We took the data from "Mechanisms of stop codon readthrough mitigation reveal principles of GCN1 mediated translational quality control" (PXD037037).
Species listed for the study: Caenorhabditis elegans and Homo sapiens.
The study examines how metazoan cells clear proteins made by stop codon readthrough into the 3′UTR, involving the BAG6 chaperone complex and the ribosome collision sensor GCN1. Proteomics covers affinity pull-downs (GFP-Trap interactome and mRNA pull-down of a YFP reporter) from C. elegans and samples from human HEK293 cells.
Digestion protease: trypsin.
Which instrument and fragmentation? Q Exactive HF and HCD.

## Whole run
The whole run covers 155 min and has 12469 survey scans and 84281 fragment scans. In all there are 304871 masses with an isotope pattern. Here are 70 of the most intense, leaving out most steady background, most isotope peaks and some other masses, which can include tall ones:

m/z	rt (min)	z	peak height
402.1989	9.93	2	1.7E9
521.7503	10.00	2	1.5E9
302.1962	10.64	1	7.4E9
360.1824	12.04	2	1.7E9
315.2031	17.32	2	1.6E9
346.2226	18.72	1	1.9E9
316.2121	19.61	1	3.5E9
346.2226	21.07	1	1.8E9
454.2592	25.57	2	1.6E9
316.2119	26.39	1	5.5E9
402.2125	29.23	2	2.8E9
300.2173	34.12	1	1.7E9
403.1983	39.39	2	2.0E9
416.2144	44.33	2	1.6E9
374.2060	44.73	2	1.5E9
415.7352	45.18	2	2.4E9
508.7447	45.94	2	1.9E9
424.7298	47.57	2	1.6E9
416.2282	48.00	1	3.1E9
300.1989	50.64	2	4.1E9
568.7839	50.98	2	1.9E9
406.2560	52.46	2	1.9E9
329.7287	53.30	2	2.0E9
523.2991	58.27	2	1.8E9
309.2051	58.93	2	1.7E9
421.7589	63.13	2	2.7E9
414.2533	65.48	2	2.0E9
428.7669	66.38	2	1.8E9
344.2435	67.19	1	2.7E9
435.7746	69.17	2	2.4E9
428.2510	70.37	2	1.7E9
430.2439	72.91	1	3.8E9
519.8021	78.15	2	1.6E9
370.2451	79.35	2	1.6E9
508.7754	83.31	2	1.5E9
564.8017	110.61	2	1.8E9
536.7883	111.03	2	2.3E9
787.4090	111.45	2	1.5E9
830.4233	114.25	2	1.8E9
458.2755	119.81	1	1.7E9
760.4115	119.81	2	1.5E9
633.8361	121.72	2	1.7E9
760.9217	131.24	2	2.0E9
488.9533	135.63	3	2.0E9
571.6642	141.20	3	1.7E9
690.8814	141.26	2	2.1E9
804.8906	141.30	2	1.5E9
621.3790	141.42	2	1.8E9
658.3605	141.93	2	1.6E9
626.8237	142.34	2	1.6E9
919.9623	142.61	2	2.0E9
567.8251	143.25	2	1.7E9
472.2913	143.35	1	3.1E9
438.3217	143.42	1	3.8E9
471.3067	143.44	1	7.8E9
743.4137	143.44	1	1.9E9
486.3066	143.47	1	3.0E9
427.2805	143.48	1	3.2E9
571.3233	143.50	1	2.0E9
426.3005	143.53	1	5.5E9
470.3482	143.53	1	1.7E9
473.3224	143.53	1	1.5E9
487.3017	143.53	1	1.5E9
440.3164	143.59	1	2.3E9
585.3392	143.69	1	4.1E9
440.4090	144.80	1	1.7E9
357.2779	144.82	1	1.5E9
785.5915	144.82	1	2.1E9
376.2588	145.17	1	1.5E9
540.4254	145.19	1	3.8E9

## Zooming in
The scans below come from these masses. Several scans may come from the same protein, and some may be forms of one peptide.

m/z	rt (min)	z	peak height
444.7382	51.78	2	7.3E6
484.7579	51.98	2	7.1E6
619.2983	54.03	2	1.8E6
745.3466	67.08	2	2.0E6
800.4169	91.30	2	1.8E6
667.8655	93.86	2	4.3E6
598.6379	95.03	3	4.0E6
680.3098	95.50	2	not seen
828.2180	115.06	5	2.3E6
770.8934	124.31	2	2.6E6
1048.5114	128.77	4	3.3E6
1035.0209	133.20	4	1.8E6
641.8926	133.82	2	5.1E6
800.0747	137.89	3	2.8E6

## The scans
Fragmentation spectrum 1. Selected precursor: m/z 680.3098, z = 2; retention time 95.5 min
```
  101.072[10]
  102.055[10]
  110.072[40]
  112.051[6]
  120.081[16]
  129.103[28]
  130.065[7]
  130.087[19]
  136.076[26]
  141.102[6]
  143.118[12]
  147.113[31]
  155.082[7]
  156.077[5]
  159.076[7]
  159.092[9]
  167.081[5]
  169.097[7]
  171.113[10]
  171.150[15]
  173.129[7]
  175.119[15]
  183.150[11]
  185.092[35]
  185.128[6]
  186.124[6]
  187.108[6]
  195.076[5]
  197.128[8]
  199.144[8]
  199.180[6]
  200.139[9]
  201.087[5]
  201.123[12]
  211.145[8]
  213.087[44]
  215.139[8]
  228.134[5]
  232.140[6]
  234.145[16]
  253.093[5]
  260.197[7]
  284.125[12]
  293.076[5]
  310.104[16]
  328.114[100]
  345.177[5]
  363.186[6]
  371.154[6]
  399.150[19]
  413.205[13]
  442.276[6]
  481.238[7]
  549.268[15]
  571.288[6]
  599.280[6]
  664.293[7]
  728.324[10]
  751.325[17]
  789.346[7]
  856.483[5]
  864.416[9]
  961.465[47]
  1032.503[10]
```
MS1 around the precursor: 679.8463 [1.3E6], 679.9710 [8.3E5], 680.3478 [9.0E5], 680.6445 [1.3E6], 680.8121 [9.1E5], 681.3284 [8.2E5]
Ions assigned: {"y1 +K": 147.113, "y2 +S": 234.145, "y3 +E": 363.186, "y4 +W": 549.268, "y5 +D": 664.293, "y6 +S": 751.325, "y7 +L": 864.416, "y8 +P": 961.465, "y8^2+": 481.238, "y9 +A": 1032.503, "b2 +DP": 213.087, "b3 +D": 328.114, "b4 +A": 399.150, "y1-18": 129.103, "y1-17": 130.087, "y3-18": 345.177, "b2-18": 195.076, "b3-18": 310.104, "a2": 185.092, "a4": 371.154, "int AP-28": 141.102, "int AP": 169.097, "int LS-28": 173.129, "int PL-28": 183.150, "int LS": 201.123, "int PL": 211.145, "int PDA": 284.125, "int PLSD": 413.205, "int PLSDW": 599.280, "int PLSDWE": 728.324, "Imm-E": 102.055, "Imm-W": 159.092}
Peptide candidates:
1. DPDAPLSDWESK (confidence 99%)

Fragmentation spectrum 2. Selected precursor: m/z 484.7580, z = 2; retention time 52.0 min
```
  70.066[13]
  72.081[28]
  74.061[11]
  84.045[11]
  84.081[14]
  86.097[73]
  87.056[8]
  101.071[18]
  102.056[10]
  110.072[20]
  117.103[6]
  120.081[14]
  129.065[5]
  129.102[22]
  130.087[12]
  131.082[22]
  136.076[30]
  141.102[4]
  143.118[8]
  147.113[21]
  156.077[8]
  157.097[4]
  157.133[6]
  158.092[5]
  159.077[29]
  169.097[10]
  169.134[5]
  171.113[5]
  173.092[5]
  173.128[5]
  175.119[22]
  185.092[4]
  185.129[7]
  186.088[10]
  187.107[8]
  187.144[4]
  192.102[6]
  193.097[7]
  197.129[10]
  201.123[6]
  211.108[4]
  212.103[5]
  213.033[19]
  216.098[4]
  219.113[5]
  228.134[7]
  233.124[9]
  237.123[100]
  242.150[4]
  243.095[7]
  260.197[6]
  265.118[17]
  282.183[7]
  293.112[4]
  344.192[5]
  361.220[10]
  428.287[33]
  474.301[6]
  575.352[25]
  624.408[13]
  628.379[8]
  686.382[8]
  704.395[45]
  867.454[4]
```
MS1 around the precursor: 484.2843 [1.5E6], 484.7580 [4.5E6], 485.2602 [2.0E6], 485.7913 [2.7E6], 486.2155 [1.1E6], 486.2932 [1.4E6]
Ions assigned: {"y1 +R": 175.119, "y3 +SV": 361.220, "y4 +I": 474.301, "y5 +T": 575.352, "y6 +E": 704.395, "y7 +Y": 867.454, "b2 +TY": 265.118, "y1-17": 158.092, "y3-17": 344.192, "y6-18": 686.382, "a1": 74.061, "a2": 237.123, "int SV-18": 169.097, "int IS-28": 173.128, "int SV": 187.107, "int IS": 201.123, "int YE": 293.112, "Imm-V": 72.081, "Imm-E-18": 84.045, "Imm-L/I": 86.097, "Imm-E": 102.056, "Imm-Y": 136.076}
Peptide candidates:
1. TYETISVR (confidence 99%)

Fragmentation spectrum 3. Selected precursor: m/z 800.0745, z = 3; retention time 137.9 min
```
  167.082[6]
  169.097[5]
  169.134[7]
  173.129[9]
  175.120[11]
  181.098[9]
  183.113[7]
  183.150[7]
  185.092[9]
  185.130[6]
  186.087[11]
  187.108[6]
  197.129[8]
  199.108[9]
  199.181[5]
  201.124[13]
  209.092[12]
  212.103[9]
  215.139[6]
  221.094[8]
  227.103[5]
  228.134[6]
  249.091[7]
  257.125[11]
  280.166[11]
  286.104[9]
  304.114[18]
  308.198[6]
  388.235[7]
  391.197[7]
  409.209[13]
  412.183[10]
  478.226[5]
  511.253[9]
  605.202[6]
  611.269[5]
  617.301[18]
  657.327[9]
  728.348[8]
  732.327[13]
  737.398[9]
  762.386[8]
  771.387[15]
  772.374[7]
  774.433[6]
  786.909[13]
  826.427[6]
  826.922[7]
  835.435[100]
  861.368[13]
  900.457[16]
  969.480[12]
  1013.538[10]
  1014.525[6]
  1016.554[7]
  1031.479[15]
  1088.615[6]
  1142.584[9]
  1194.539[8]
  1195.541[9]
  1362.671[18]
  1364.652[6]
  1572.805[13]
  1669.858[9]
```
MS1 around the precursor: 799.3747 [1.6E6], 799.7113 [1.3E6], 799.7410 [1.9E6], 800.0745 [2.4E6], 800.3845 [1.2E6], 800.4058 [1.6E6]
Ions assigned: {"y6": 737.398, "y7 +Y": 900.457, "y8 +I": 1013.538, "y9 +E": 1142.584, "y11 +GY": 1362.671, "y13 +PI": 1572.805, "y13^2+": 786.909, "y14 +P": 1669.858, "y14^2+": 835.435, "b2 +EP": 227.103, "b7": 728.348, "y14-18^2+": 826.427, "y14-17^2+": 826.922, "b2-18": 209.092, "b4-18": 409.209, "b6-18": 611.269, "a2": 199.108, "int TSD-18": 286.104, "int TSD": 304.114, "int PPI": 308.198, "int PPIGYE": 657.327}
Peptide candidates:
1. EPVTSDVPPIGYEIYYVRGDK via the M+1 peak (confidence 90%)

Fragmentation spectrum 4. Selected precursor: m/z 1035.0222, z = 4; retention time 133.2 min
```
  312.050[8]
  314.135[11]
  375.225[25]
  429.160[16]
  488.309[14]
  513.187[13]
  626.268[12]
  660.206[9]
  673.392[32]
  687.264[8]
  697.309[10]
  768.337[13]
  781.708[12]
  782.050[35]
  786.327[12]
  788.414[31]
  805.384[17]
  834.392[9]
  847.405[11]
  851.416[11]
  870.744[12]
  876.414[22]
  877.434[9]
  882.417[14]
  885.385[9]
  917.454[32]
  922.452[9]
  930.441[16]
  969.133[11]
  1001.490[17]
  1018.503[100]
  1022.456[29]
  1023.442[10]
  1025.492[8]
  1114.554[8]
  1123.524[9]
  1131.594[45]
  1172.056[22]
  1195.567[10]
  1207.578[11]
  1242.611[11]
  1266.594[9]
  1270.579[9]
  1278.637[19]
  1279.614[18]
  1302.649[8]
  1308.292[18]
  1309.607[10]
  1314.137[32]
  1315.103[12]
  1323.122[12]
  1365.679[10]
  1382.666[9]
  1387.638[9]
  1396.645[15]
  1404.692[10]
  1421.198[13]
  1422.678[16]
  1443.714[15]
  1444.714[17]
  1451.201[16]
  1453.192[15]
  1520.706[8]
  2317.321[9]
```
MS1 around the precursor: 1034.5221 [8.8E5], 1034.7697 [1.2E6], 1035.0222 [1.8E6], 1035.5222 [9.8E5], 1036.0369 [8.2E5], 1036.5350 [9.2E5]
Ions assigned: {"y3 +VEK": 375.225, "y4 +I": 488.309, "y6 +GQ": 673.392, "y7 +D": 788.414, "y8 +E": 917.454, "y9 +T": 1018.503, "y10 +I": 1131.594, "y11 +F": 1278.637, "y12 +S": 1365.679, "y28^2+": 1451.201, "y38^3+": 1308.292, "y9-17": 1001.490, "y10-17": 1114.554, "y13-18": 1404.692, "int PTD": 314.135, "int PTDD": 429.160}
Peptide candidates:
1. VLPTDDSGNVVHPITRPDGTPLGTDASGSFITEDGQIVEK via the M+2 peak (confidence 85%)

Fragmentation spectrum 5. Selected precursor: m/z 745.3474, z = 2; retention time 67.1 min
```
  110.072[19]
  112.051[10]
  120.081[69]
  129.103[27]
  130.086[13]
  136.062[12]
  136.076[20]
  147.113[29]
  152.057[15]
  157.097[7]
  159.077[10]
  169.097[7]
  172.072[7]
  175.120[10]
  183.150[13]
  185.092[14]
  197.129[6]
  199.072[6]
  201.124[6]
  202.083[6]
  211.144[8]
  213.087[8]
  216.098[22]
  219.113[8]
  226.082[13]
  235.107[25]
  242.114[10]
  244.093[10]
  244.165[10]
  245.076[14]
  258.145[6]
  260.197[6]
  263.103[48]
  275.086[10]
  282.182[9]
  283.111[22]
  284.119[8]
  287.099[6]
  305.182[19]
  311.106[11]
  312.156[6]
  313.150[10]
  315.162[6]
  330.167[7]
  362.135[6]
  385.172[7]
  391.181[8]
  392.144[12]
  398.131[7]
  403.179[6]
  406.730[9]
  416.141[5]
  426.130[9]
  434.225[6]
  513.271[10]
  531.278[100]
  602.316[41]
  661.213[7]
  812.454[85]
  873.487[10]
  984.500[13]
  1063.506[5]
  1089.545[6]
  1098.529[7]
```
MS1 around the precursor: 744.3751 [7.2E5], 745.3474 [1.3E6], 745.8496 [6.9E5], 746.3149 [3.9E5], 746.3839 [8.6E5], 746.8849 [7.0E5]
Ions assigned: {"y1 +K": 147.113, "y3 +GT": 305.182, "y4 +E": 434.225, "y5 +P": 531.278, "y6 +A": 602.316, "y8 +PI": 812.454, "y8^2+": 406.730, "y10 +GD": 984.500, "b2 +FD": 263.103, "b3 +E": 392.144, "y1-18": 129.103, "y1-17": 130.086, "y5-18": 513.271, "b6-17": 661.213, "a2": 235.107, "int GT": 159.077, "int AP": 169.097, "int NG": 172.072, "int PI-28": 183.150, "int DP-28": 185.092, "int PI": 211.144, "int DP": 213.087, "int EN-28": 216.098, "int EN-18": 226.082, "int EN": 244.093, "int DE": 245.076, "int PIA": 282.182, "int NGD": 287.099, "int PEGT": 385.172, "int DENG": 416.141, "Imm-F": 120.081}
Peptide candidates:
1. FDENGDPIAPEGTK (confidence 99%)

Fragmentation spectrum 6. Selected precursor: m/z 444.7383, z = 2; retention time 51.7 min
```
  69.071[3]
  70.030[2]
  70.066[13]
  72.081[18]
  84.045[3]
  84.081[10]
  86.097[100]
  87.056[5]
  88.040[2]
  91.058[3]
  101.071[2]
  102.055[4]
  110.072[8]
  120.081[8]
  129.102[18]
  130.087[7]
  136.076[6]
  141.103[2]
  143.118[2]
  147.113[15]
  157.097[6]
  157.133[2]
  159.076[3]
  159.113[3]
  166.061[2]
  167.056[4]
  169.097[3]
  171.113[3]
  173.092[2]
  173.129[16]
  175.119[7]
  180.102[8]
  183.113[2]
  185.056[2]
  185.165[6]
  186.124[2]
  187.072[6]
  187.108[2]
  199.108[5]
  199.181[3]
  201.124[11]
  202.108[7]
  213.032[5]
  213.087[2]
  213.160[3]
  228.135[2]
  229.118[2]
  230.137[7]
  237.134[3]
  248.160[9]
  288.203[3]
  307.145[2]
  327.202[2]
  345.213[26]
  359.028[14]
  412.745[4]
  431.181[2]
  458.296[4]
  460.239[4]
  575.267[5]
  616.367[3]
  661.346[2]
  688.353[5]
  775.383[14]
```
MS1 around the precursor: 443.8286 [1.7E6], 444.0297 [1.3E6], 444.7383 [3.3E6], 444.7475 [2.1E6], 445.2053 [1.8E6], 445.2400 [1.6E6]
Ions assigned: {"y1 +K": 147.113, "y2 +T": 248.160, "y3 +P": 345.213, "y4 +D": 460.239, "y5 +D": 575.267, "y6 +I": 688.353, "y7 +S": 775.383, "b2 +IS": 201.124, "y1-18": 129.102, "y1-17": 130.087, "y3-18": 327.202, "b2-18": 183.113, "a2": 173.129, "int PT-28": 171.113, "int PT": 199.108, "int DP": 213.087, "int ID": 229.118, "Imm-P": 70.066, "Imm-K-17": 84.081, "Imm-L/I": 86.097, "Imm-D": 88.040}
Peptide candidates:
1. ISIDDPTK (confidence 99%)

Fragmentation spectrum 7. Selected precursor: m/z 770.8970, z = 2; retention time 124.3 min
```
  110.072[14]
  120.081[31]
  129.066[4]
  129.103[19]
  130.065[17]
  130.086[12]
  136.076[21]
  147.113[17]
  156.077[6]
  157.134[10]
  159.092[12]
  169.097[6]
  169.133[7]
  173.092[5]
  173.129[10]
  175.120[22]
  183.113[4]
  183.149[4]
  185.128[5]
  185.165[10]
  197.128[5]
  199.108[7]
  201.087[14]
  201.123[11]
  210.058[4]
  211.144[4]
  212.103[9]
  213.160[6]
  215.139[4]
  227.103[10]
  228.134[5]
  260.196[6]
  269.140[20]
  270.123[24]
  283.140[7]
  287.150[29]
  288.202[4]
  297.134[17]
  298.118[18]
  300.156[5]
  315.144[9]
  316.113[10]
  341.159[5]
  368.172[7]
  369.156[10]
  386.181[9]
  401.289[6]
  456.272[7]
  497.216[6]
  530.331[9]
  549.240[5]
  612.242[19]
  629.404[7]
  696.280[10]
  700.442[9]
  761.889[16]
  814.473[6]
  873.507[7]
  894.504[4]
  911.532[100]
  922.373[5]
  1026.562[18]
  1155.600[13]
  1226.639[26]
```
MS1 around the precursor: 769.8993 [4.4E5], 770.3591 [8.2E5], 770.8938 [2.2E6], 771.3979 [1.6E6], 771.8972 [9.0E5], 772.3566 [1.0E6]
Ions assigned: {"y1 +R": 175.120, "y2 +L": 288.202, "y3 +L": 401.289, "y4 +E": 530.331, "y5 +V": 629.404, "y6 +A": 700.442, "y7 +N": 814.473, "y8 +P": 911.532, "y8^2+": 456.272, "y9 +D": 1026.562, "y10 +E": 1155.600, "y11 +A": 1226.639, "b2 +QW": 315.144, "b3 +A": 386.181, "y8-17": 894.504, "b2-18": 297.134, "b2-17": 298.118, "b3-18": 368.172, "b3-17": 369.156, "b4-18": 497.216, "b5-18": 612.242, "a2": 287.150, "precursor-18^2+": 761.889, "int AE-28": 173.092, "int AE": 201.087, "int PN": 212.103, "int PNA": 283.140, "int AVE": 300.156, "int AED": 316.113, "Imm-W": 159.092}
Peptide candidates:
1. QWAEDPNAVELLR (confidence 99%)

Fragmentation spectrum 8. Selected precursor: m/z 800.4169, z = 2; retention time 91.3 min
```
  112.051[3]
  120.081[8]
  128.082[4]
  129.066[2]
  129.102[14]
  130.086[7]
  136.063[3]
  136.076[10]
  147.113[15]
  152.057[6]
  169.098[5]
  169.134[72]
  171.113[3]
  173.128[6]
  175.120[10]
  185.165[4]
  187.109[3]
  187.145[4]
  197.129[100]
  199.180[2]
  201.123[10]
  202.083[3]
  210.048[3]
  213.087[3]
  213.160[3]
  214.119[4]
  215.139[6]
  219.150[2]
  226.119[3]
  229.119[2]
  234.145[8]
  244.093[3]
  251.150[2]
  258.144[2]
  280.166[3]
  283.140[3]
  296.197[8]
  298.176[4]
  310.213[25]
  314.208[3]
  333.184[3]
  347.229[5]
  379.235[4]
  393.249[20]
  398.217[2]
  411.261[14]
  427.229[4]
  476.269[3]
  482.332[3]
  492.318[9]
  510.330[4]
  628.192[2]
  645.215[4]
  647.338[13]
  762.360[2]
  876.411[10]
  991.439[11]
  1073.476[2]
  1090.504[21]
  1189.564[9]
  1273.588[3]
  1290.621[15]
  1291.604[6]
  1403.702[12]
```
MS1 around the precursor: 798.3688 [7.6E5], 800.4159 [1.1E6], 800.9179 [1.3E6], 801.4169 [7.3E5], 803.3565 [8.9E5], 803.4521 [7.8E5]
Ions assigned: {"y1 +K": 147.113, "y2 +S": 234.145, "y3 +L": 347.229, "y4 +E": 476.269, "y6 +GN": 647.338, "y7 +D": 762.360, "y8 +N": 876.411, "y9 +D": 991.439, "y10 +V": 1090.504, "y11 +V": 1189.564, "y12 +T": 1290.621, "y13 +I": 1403.702, "b2 +PV": 197.129, "b3 +I": 310.213, "b4 +T": 411.261, "b5 +V": 510.330, "y1-18": 129.102, "y1-17": 130.086, "y10-17": 1073.476, "y12-17": 1273.588, "b4-18": 393.249, "b5-18": 492.318, "a2": 169.134, "a5": 482.332, "int TV-28": 173.128, "int VI-28": 185.165, "int IT-28": 187.145, "int TV": 201.123, "int VI": 213.160, "int IT": 215.139, "int NE": 244.093, "int VIT-18": 296.197, "int VIT": 314.208}
Peptide candidates:
1. PVITVVDNDGNELSK (confidence 99%)

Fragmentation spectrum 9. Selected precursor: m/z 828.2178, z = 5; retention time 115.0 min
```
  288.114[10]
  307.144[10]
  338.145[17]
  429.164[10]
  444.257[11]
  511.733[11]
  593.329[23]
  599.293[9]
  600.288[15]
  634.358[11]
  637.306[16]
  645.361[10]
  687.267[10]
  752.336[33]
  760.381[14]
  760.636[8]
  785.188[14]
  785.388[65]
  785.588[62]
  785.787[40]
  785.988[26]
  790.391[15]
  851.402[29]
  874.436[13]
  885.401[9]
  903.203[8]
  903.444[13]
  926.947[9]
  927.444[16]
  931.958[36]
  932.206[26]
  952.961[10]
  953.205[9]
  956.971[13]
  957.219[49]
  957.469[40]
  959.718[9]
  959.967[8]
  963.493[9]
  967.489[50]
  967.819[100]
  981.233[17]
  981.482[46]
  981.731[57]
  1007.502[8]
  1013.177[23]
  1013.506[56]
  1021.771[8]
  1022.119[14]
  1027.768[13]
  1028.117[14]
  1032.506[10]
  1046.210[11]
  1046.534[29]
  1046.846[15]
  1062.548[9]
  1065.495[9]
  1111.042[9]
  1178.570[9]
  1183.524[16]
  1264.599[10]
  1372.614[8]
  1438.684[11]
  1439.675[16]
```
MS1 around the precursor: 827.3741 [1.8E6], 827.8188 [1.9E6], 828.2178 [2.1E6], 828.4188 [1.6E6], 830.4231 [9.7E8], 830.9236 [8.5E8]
Ions assigned: {"y6": 645.361, "y7 +D": 760.381, "y15^2+": 790.391, "y17^3+ +TD": 599.293, "y18^2+ +G": 926.947, "y22^2+": 1111.042, "y28^3+": 967.489, "y29^3+ +H": 1013.177, "y30^3+ +V": 1046.210, "y38^5+": 785.188, "b8": 785.388, "y9-18": 1013.506, "y18^2+ isotope": 927.444, "y28^3+ isotope": 967.819}
Peptide candidates:
1. VLPTDDSGNVVHPITRPDGTPLGTDASGSFVRDDGQAIEK via the M+3 peak (confidence 60%)

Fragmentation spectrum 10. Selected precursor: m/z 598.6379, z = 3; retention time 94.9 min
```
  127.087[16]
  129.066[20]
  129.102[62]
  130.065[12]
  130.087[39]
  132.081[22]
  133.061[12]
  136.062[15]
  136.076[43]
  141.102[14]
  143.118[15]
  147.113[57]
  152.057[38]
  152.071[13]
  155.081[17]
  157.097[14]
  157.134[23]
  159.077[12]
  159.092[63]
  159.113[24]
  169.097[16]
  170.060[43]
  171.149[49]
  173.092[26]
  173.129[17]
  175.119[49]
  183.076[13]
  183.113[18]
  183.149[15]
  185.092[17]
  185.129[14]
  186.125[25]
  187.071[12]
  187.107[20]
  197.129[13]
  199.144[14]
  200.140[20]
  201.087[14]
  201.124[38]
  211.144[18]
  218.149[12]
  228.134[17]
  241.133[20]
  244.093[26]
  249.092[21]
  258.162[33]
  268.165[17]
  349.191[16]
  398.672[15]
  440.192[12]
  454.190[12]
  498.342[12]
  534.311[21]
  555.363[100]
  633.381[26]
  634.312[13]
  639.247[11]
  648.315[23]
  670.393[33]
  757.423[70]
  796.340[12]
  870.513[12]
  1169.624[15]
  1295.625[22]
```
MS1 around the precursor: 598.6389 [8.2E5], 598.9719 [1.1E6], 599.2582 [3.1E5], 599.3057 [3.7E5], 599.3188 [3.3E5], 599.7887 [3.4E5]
Ions assigned: {"y1 +R": 175.119, "y4 +PLL": 498.342, "y5 +G": 555.363, "y6 +D": 670.393, "y7 +S": 757.423, "y8 +L": 870.513, "y11 +GNQ": 1169.624, "b7": 796.340, "b7^2+": 398.672, "b8-17^2+": 454.190, "a2": 258.162, "int GPL": 268.165, "Imm-W": 159.092}
Peptide candidates:
1. WVDSHGNQLSDGPLLR (confidence 99%)

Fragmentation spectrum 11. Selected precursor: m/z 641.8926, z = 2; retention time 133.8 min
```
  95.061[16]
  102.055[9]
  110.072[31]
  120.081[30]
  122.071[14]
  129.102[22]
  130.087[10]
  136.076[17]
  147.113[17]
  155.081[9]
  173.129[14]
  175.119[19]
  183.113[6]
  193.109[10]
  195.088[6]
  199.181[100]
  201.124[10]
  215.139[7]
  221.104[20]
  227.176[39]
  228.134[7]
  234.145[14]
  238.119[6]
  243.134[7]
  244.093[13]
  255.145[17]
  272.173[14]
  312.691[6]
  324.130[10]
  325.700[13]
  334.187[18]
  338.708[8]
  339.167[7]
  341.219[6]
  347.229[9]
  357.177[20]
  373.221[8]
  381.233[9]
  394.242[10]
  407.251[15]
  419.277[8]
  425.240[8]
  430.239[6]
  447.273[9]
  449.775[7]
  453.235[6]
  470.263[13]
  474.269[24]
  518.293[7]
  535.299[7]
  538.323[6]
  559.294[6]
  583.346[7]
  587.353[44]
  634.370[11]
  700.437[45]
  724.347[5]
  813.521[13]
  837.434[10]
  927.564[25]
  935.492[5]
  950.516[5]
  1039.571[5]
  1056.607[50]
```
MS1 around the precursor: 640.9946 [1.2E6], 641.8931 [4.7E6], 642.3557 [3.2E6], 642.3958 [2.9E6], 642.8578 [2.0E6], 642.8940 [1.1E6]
Ions assigned: {"y1 +R": 175.119, "y2 +P": 272.173, "y3 +T": 373.221, "y4 +T": 474.269, "y5 +L": 587.353, "y6 +L": 700.437, "y7 +L": 813.521, "y8 +N": 927.564, "y9 +E": 1056.607, "b2 +LI": 227.176, "b4 +EN": 470.263, "b5 +L": 583.346, "y2-17": 255.145, "y9-17": 1039.571, "b4-17": 453.235, "a2": 199.181, "int LT": 215.139, "int NL": 228.134, "int IE": 243.134, "int EN": 244.093, "int IEN-18": 339.167, "int NLL": 341.219, "int IEN": 357.177, "Imm-E": 102.055}
Peptide candidates:
1. LIENLLLTTPR (confidence 99%)

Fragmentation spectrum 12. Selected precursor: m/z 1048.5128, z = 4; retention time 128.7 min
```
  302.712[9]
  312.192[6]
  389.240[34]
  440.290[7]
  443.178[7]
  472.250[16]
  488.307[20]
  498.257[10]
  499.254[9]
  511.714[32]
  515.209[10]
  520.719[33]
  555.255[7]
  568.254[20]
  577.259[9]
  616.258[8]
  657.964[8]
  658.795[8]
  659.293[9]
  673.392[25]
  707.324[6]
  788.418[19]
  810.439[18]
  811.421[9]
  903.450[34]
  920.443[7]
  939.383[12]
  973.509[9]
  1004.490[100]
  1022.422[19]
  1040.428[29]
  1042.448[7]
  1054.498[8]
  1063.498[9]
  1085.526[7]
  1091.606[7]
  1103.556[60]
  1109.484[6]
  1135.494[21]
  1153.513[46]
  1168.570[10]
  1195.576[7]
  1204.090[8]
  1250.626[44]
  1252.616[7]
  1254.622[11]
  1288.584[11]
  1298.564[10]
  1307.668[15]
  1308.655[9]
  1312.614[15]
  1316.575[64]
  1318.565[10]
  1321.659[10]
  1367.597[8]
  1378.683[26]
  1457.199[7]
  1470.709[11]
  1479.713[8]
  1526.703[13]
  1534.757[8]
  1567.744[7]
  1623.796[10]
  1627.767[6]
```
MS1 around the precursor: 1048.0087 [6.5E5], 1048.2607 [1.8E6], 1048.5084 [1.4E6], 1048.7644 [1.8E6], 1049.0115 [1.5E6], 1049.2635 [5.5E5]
Ions assigned: {"y3 +IEK": 389.240, "y4 +V": 488.307, "y6 +GQ": 673.392, "y7 +D": 788.418, "y8 +D": 903.450, "y9 +T": 1004.490, "y10 +V": 1103.556, "y11 +F": 1250.626, "y12 +A": 1321.659, "y13 +G": 1378.683, "y14 +T": 1479.713, "b9": 939.383, "b10 +T": 1040.428, "b10^2+": 520.719, "b11 +I": 1153.513, "b11^2+": 577.259, "b12 +Y": 1316.575, "b12^2+": 658.795, "b13^2+ +P": 707.324, "b14 +I": 1526.703, "b15 +T": 1627.767, "b20^2+": 1063.498, "b22^2+ +PL": 1168.570, "b23^2+ +A": 1204.090, "b24^2+ +T": 1254.622, "y10-18": 1085.526, "b10-18": 1022.422, "b10-18^2+": 511.714, "b11-18": 1135.494, "b11-18^2+": 568.254, "b12-18": 1298.564, "b20-18^2+": 1054.498, "b23-17^2+": 1195.576, "b30-18^2+": 1534.757, "a12": 1288.584, "int PIT": 312.192, "int PITK": 440.290, "int PTDE": 443.178, "int PLATD": 498.257, "b12^2+ isotope": 659.293}
Peptide candidates:
1. THPTDESGNTIYPITKPDGTPLATDSTGAFVTDDGQVIEK via the M+2 peak (confidence 99%)

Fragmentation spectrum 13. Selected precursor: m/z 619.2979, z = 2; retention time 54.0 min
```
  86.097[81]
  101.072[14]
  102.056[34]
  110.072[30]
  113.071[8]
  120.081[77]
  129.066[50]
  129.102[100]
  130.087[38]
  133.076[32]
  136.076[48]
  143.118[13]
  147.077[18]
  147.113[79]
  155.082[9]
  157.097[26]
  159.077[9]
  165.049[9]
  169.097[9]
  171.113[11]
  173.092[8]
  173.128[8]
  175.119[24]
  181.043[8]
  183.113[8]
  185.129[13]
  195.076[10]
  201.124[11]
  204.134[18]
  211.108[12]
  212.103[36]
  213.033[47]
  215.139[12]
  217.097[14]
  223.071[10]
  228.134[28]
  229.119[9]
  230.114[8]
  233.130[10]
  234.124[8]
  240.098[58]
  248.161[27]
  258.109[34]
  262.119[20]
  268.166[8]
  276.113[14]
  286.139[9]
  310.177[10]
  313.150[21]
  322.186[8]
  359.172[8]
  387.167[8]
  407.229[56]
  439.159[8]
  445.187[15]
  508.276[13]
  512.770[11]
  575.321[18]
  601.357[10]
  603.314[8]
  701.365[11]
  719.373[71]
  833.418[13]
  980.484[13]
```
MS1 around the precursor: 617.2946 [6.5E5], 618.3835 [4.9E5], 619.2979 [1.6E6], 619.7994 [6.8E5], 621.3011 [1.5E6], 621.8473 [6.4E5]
Ions assigned: {"y1 +K": 147.113, "y2 +Y": 310.177, "y3 +P": 407.229, "y4 +T": 508.276, "y6 +PN": 719.373, "y7 +N": 833.418, "y8 +F": 980.484, "b2 +EQ": 258.109, "y1-18": 129.102, "y1-17": 130.087, "y6-18": 701.365, "b2-18": 240.098, "b3-18": 387.167, "a1": 102.056, "a2": 230.114, "int PNT": 313.150, "int FNP": 359.172, "Imm-Q": 101.072, "Imm-F": 120.081, "Imm-Y": 136.076}
Peptide candidates:
1. EQFNPNTPYK (confidence 98%)

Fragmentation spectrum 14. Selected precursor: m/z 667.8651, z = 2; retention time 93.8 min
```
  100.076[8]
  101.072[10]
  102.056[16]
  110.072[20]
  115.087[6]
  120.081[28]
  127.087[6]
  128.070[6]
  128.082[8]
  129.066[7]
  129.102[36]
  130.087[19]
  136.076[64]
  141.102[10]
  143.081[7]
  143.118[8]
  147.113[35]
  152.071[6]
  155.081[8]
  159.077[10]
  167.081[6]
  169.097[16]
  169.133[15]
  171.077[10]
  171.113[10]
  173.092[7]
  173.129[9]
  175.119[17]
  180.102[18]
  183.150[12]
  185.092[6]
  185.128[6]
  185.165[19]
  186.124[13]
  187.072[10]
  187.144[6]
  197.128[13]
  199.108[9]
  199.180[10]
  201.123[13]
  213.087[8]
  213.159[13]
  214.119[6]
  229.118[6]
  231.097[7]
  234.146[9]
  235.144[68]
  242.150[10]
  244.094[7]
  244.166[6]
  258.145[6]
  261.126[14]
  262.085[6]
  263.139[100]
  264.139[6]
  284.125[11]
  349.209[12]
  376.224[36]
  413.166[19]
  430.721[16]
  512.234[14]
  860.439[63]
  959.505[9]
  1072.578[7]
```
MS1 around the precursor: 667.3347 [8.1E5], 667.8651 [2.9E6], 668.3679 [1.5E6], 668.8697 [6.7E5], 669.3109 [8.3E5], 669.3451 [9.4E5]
Ions assigned: {"y1 +K": 147.113, "y3 +TT": 349.209, "y8": 860.439, "y8^2+": 430.721, "y9 +V": 959.505, "b2 +YV": 263.139, "b3 +L": 376.224, "y1-18": 129.102, "y1-17": 130.087, "a2": 235.144, "int PA-28": 141.102, "int AD-28": 159.077, "int PA": 169.097, "int VP-28": 169.133, "int VT-28": 173.129, "int VL-28": 185.165, "int AD": 187.072, "int VP": 197.128, "int VT": 201.123, "int VL": 213.159, "int EV": 229.118, "int PAD": 284.125, "int PADE": 413.166, "int PADEV": 512.234, "Imm-E": 102.056, "Imm-Y": 136.076}
Peptide candidates:
1. YVLVPADEVTTK (confidence 90%)

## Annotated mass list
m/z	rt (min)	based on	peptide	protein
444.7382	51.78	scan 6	ISIDDPTK	dig-1
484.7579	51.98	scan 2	TYETISVR	PDZ domain-containing protein (G5EDL9)
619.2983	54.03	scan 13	EQFNPNTPYK	dig-1
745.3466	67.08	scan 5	FDENGDPIAPEGTK	dig-1
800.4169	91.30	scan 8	PVITVVDNDGNELSK	dig-1
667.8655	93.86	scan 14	YVLVPADEVTTK	dig-1
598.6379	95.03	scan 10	WVDSHGNQLSDGPLLR	dig-1
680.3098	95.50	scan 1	DPDAPLSDWESK	dig-1
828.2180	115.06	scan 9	VLPTDDSGNVVHPITRPDGTPLGTDASGSFVRDDGQAIEK via the M+3 peak (uncertain)	dig-1, if the peptide is right
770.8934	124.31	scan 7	QWAEDPNAVELLR	dig-1
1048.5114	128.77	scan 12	THPTDESGNTIYPITKPDGTPLATDSTGAFVTDDGQVIEK via the M+2 peak	dig-1
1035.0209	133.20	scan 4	VLPTDDSGNVVHPITRPDGTPLGTDASGSFITEDGQIVEK via the M+2 peak	dig-1
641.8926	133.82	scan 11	LIENLLLTTPR	dig-1
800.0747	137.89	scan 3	EPVTSDVPPIGYEIYYVRGDK via the M+1 peak	dig-1

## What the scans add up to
- Scans 1, 3, 4, 5, 6, 7, 8, 10, 11, 12, 13 and 14: 12 peptides of Mesocentin (dig-1, Q09165). These scans cover residues 822-833, 1165-1174, 1535-1550, 1722-1742, 1758-1765, 2214-2227, 4762-4772, 4873-4885, 6431-6442, 6835-6849, 7405-7444 and 8663-8702 of its 13100 residues. Scan 9 may belong here too.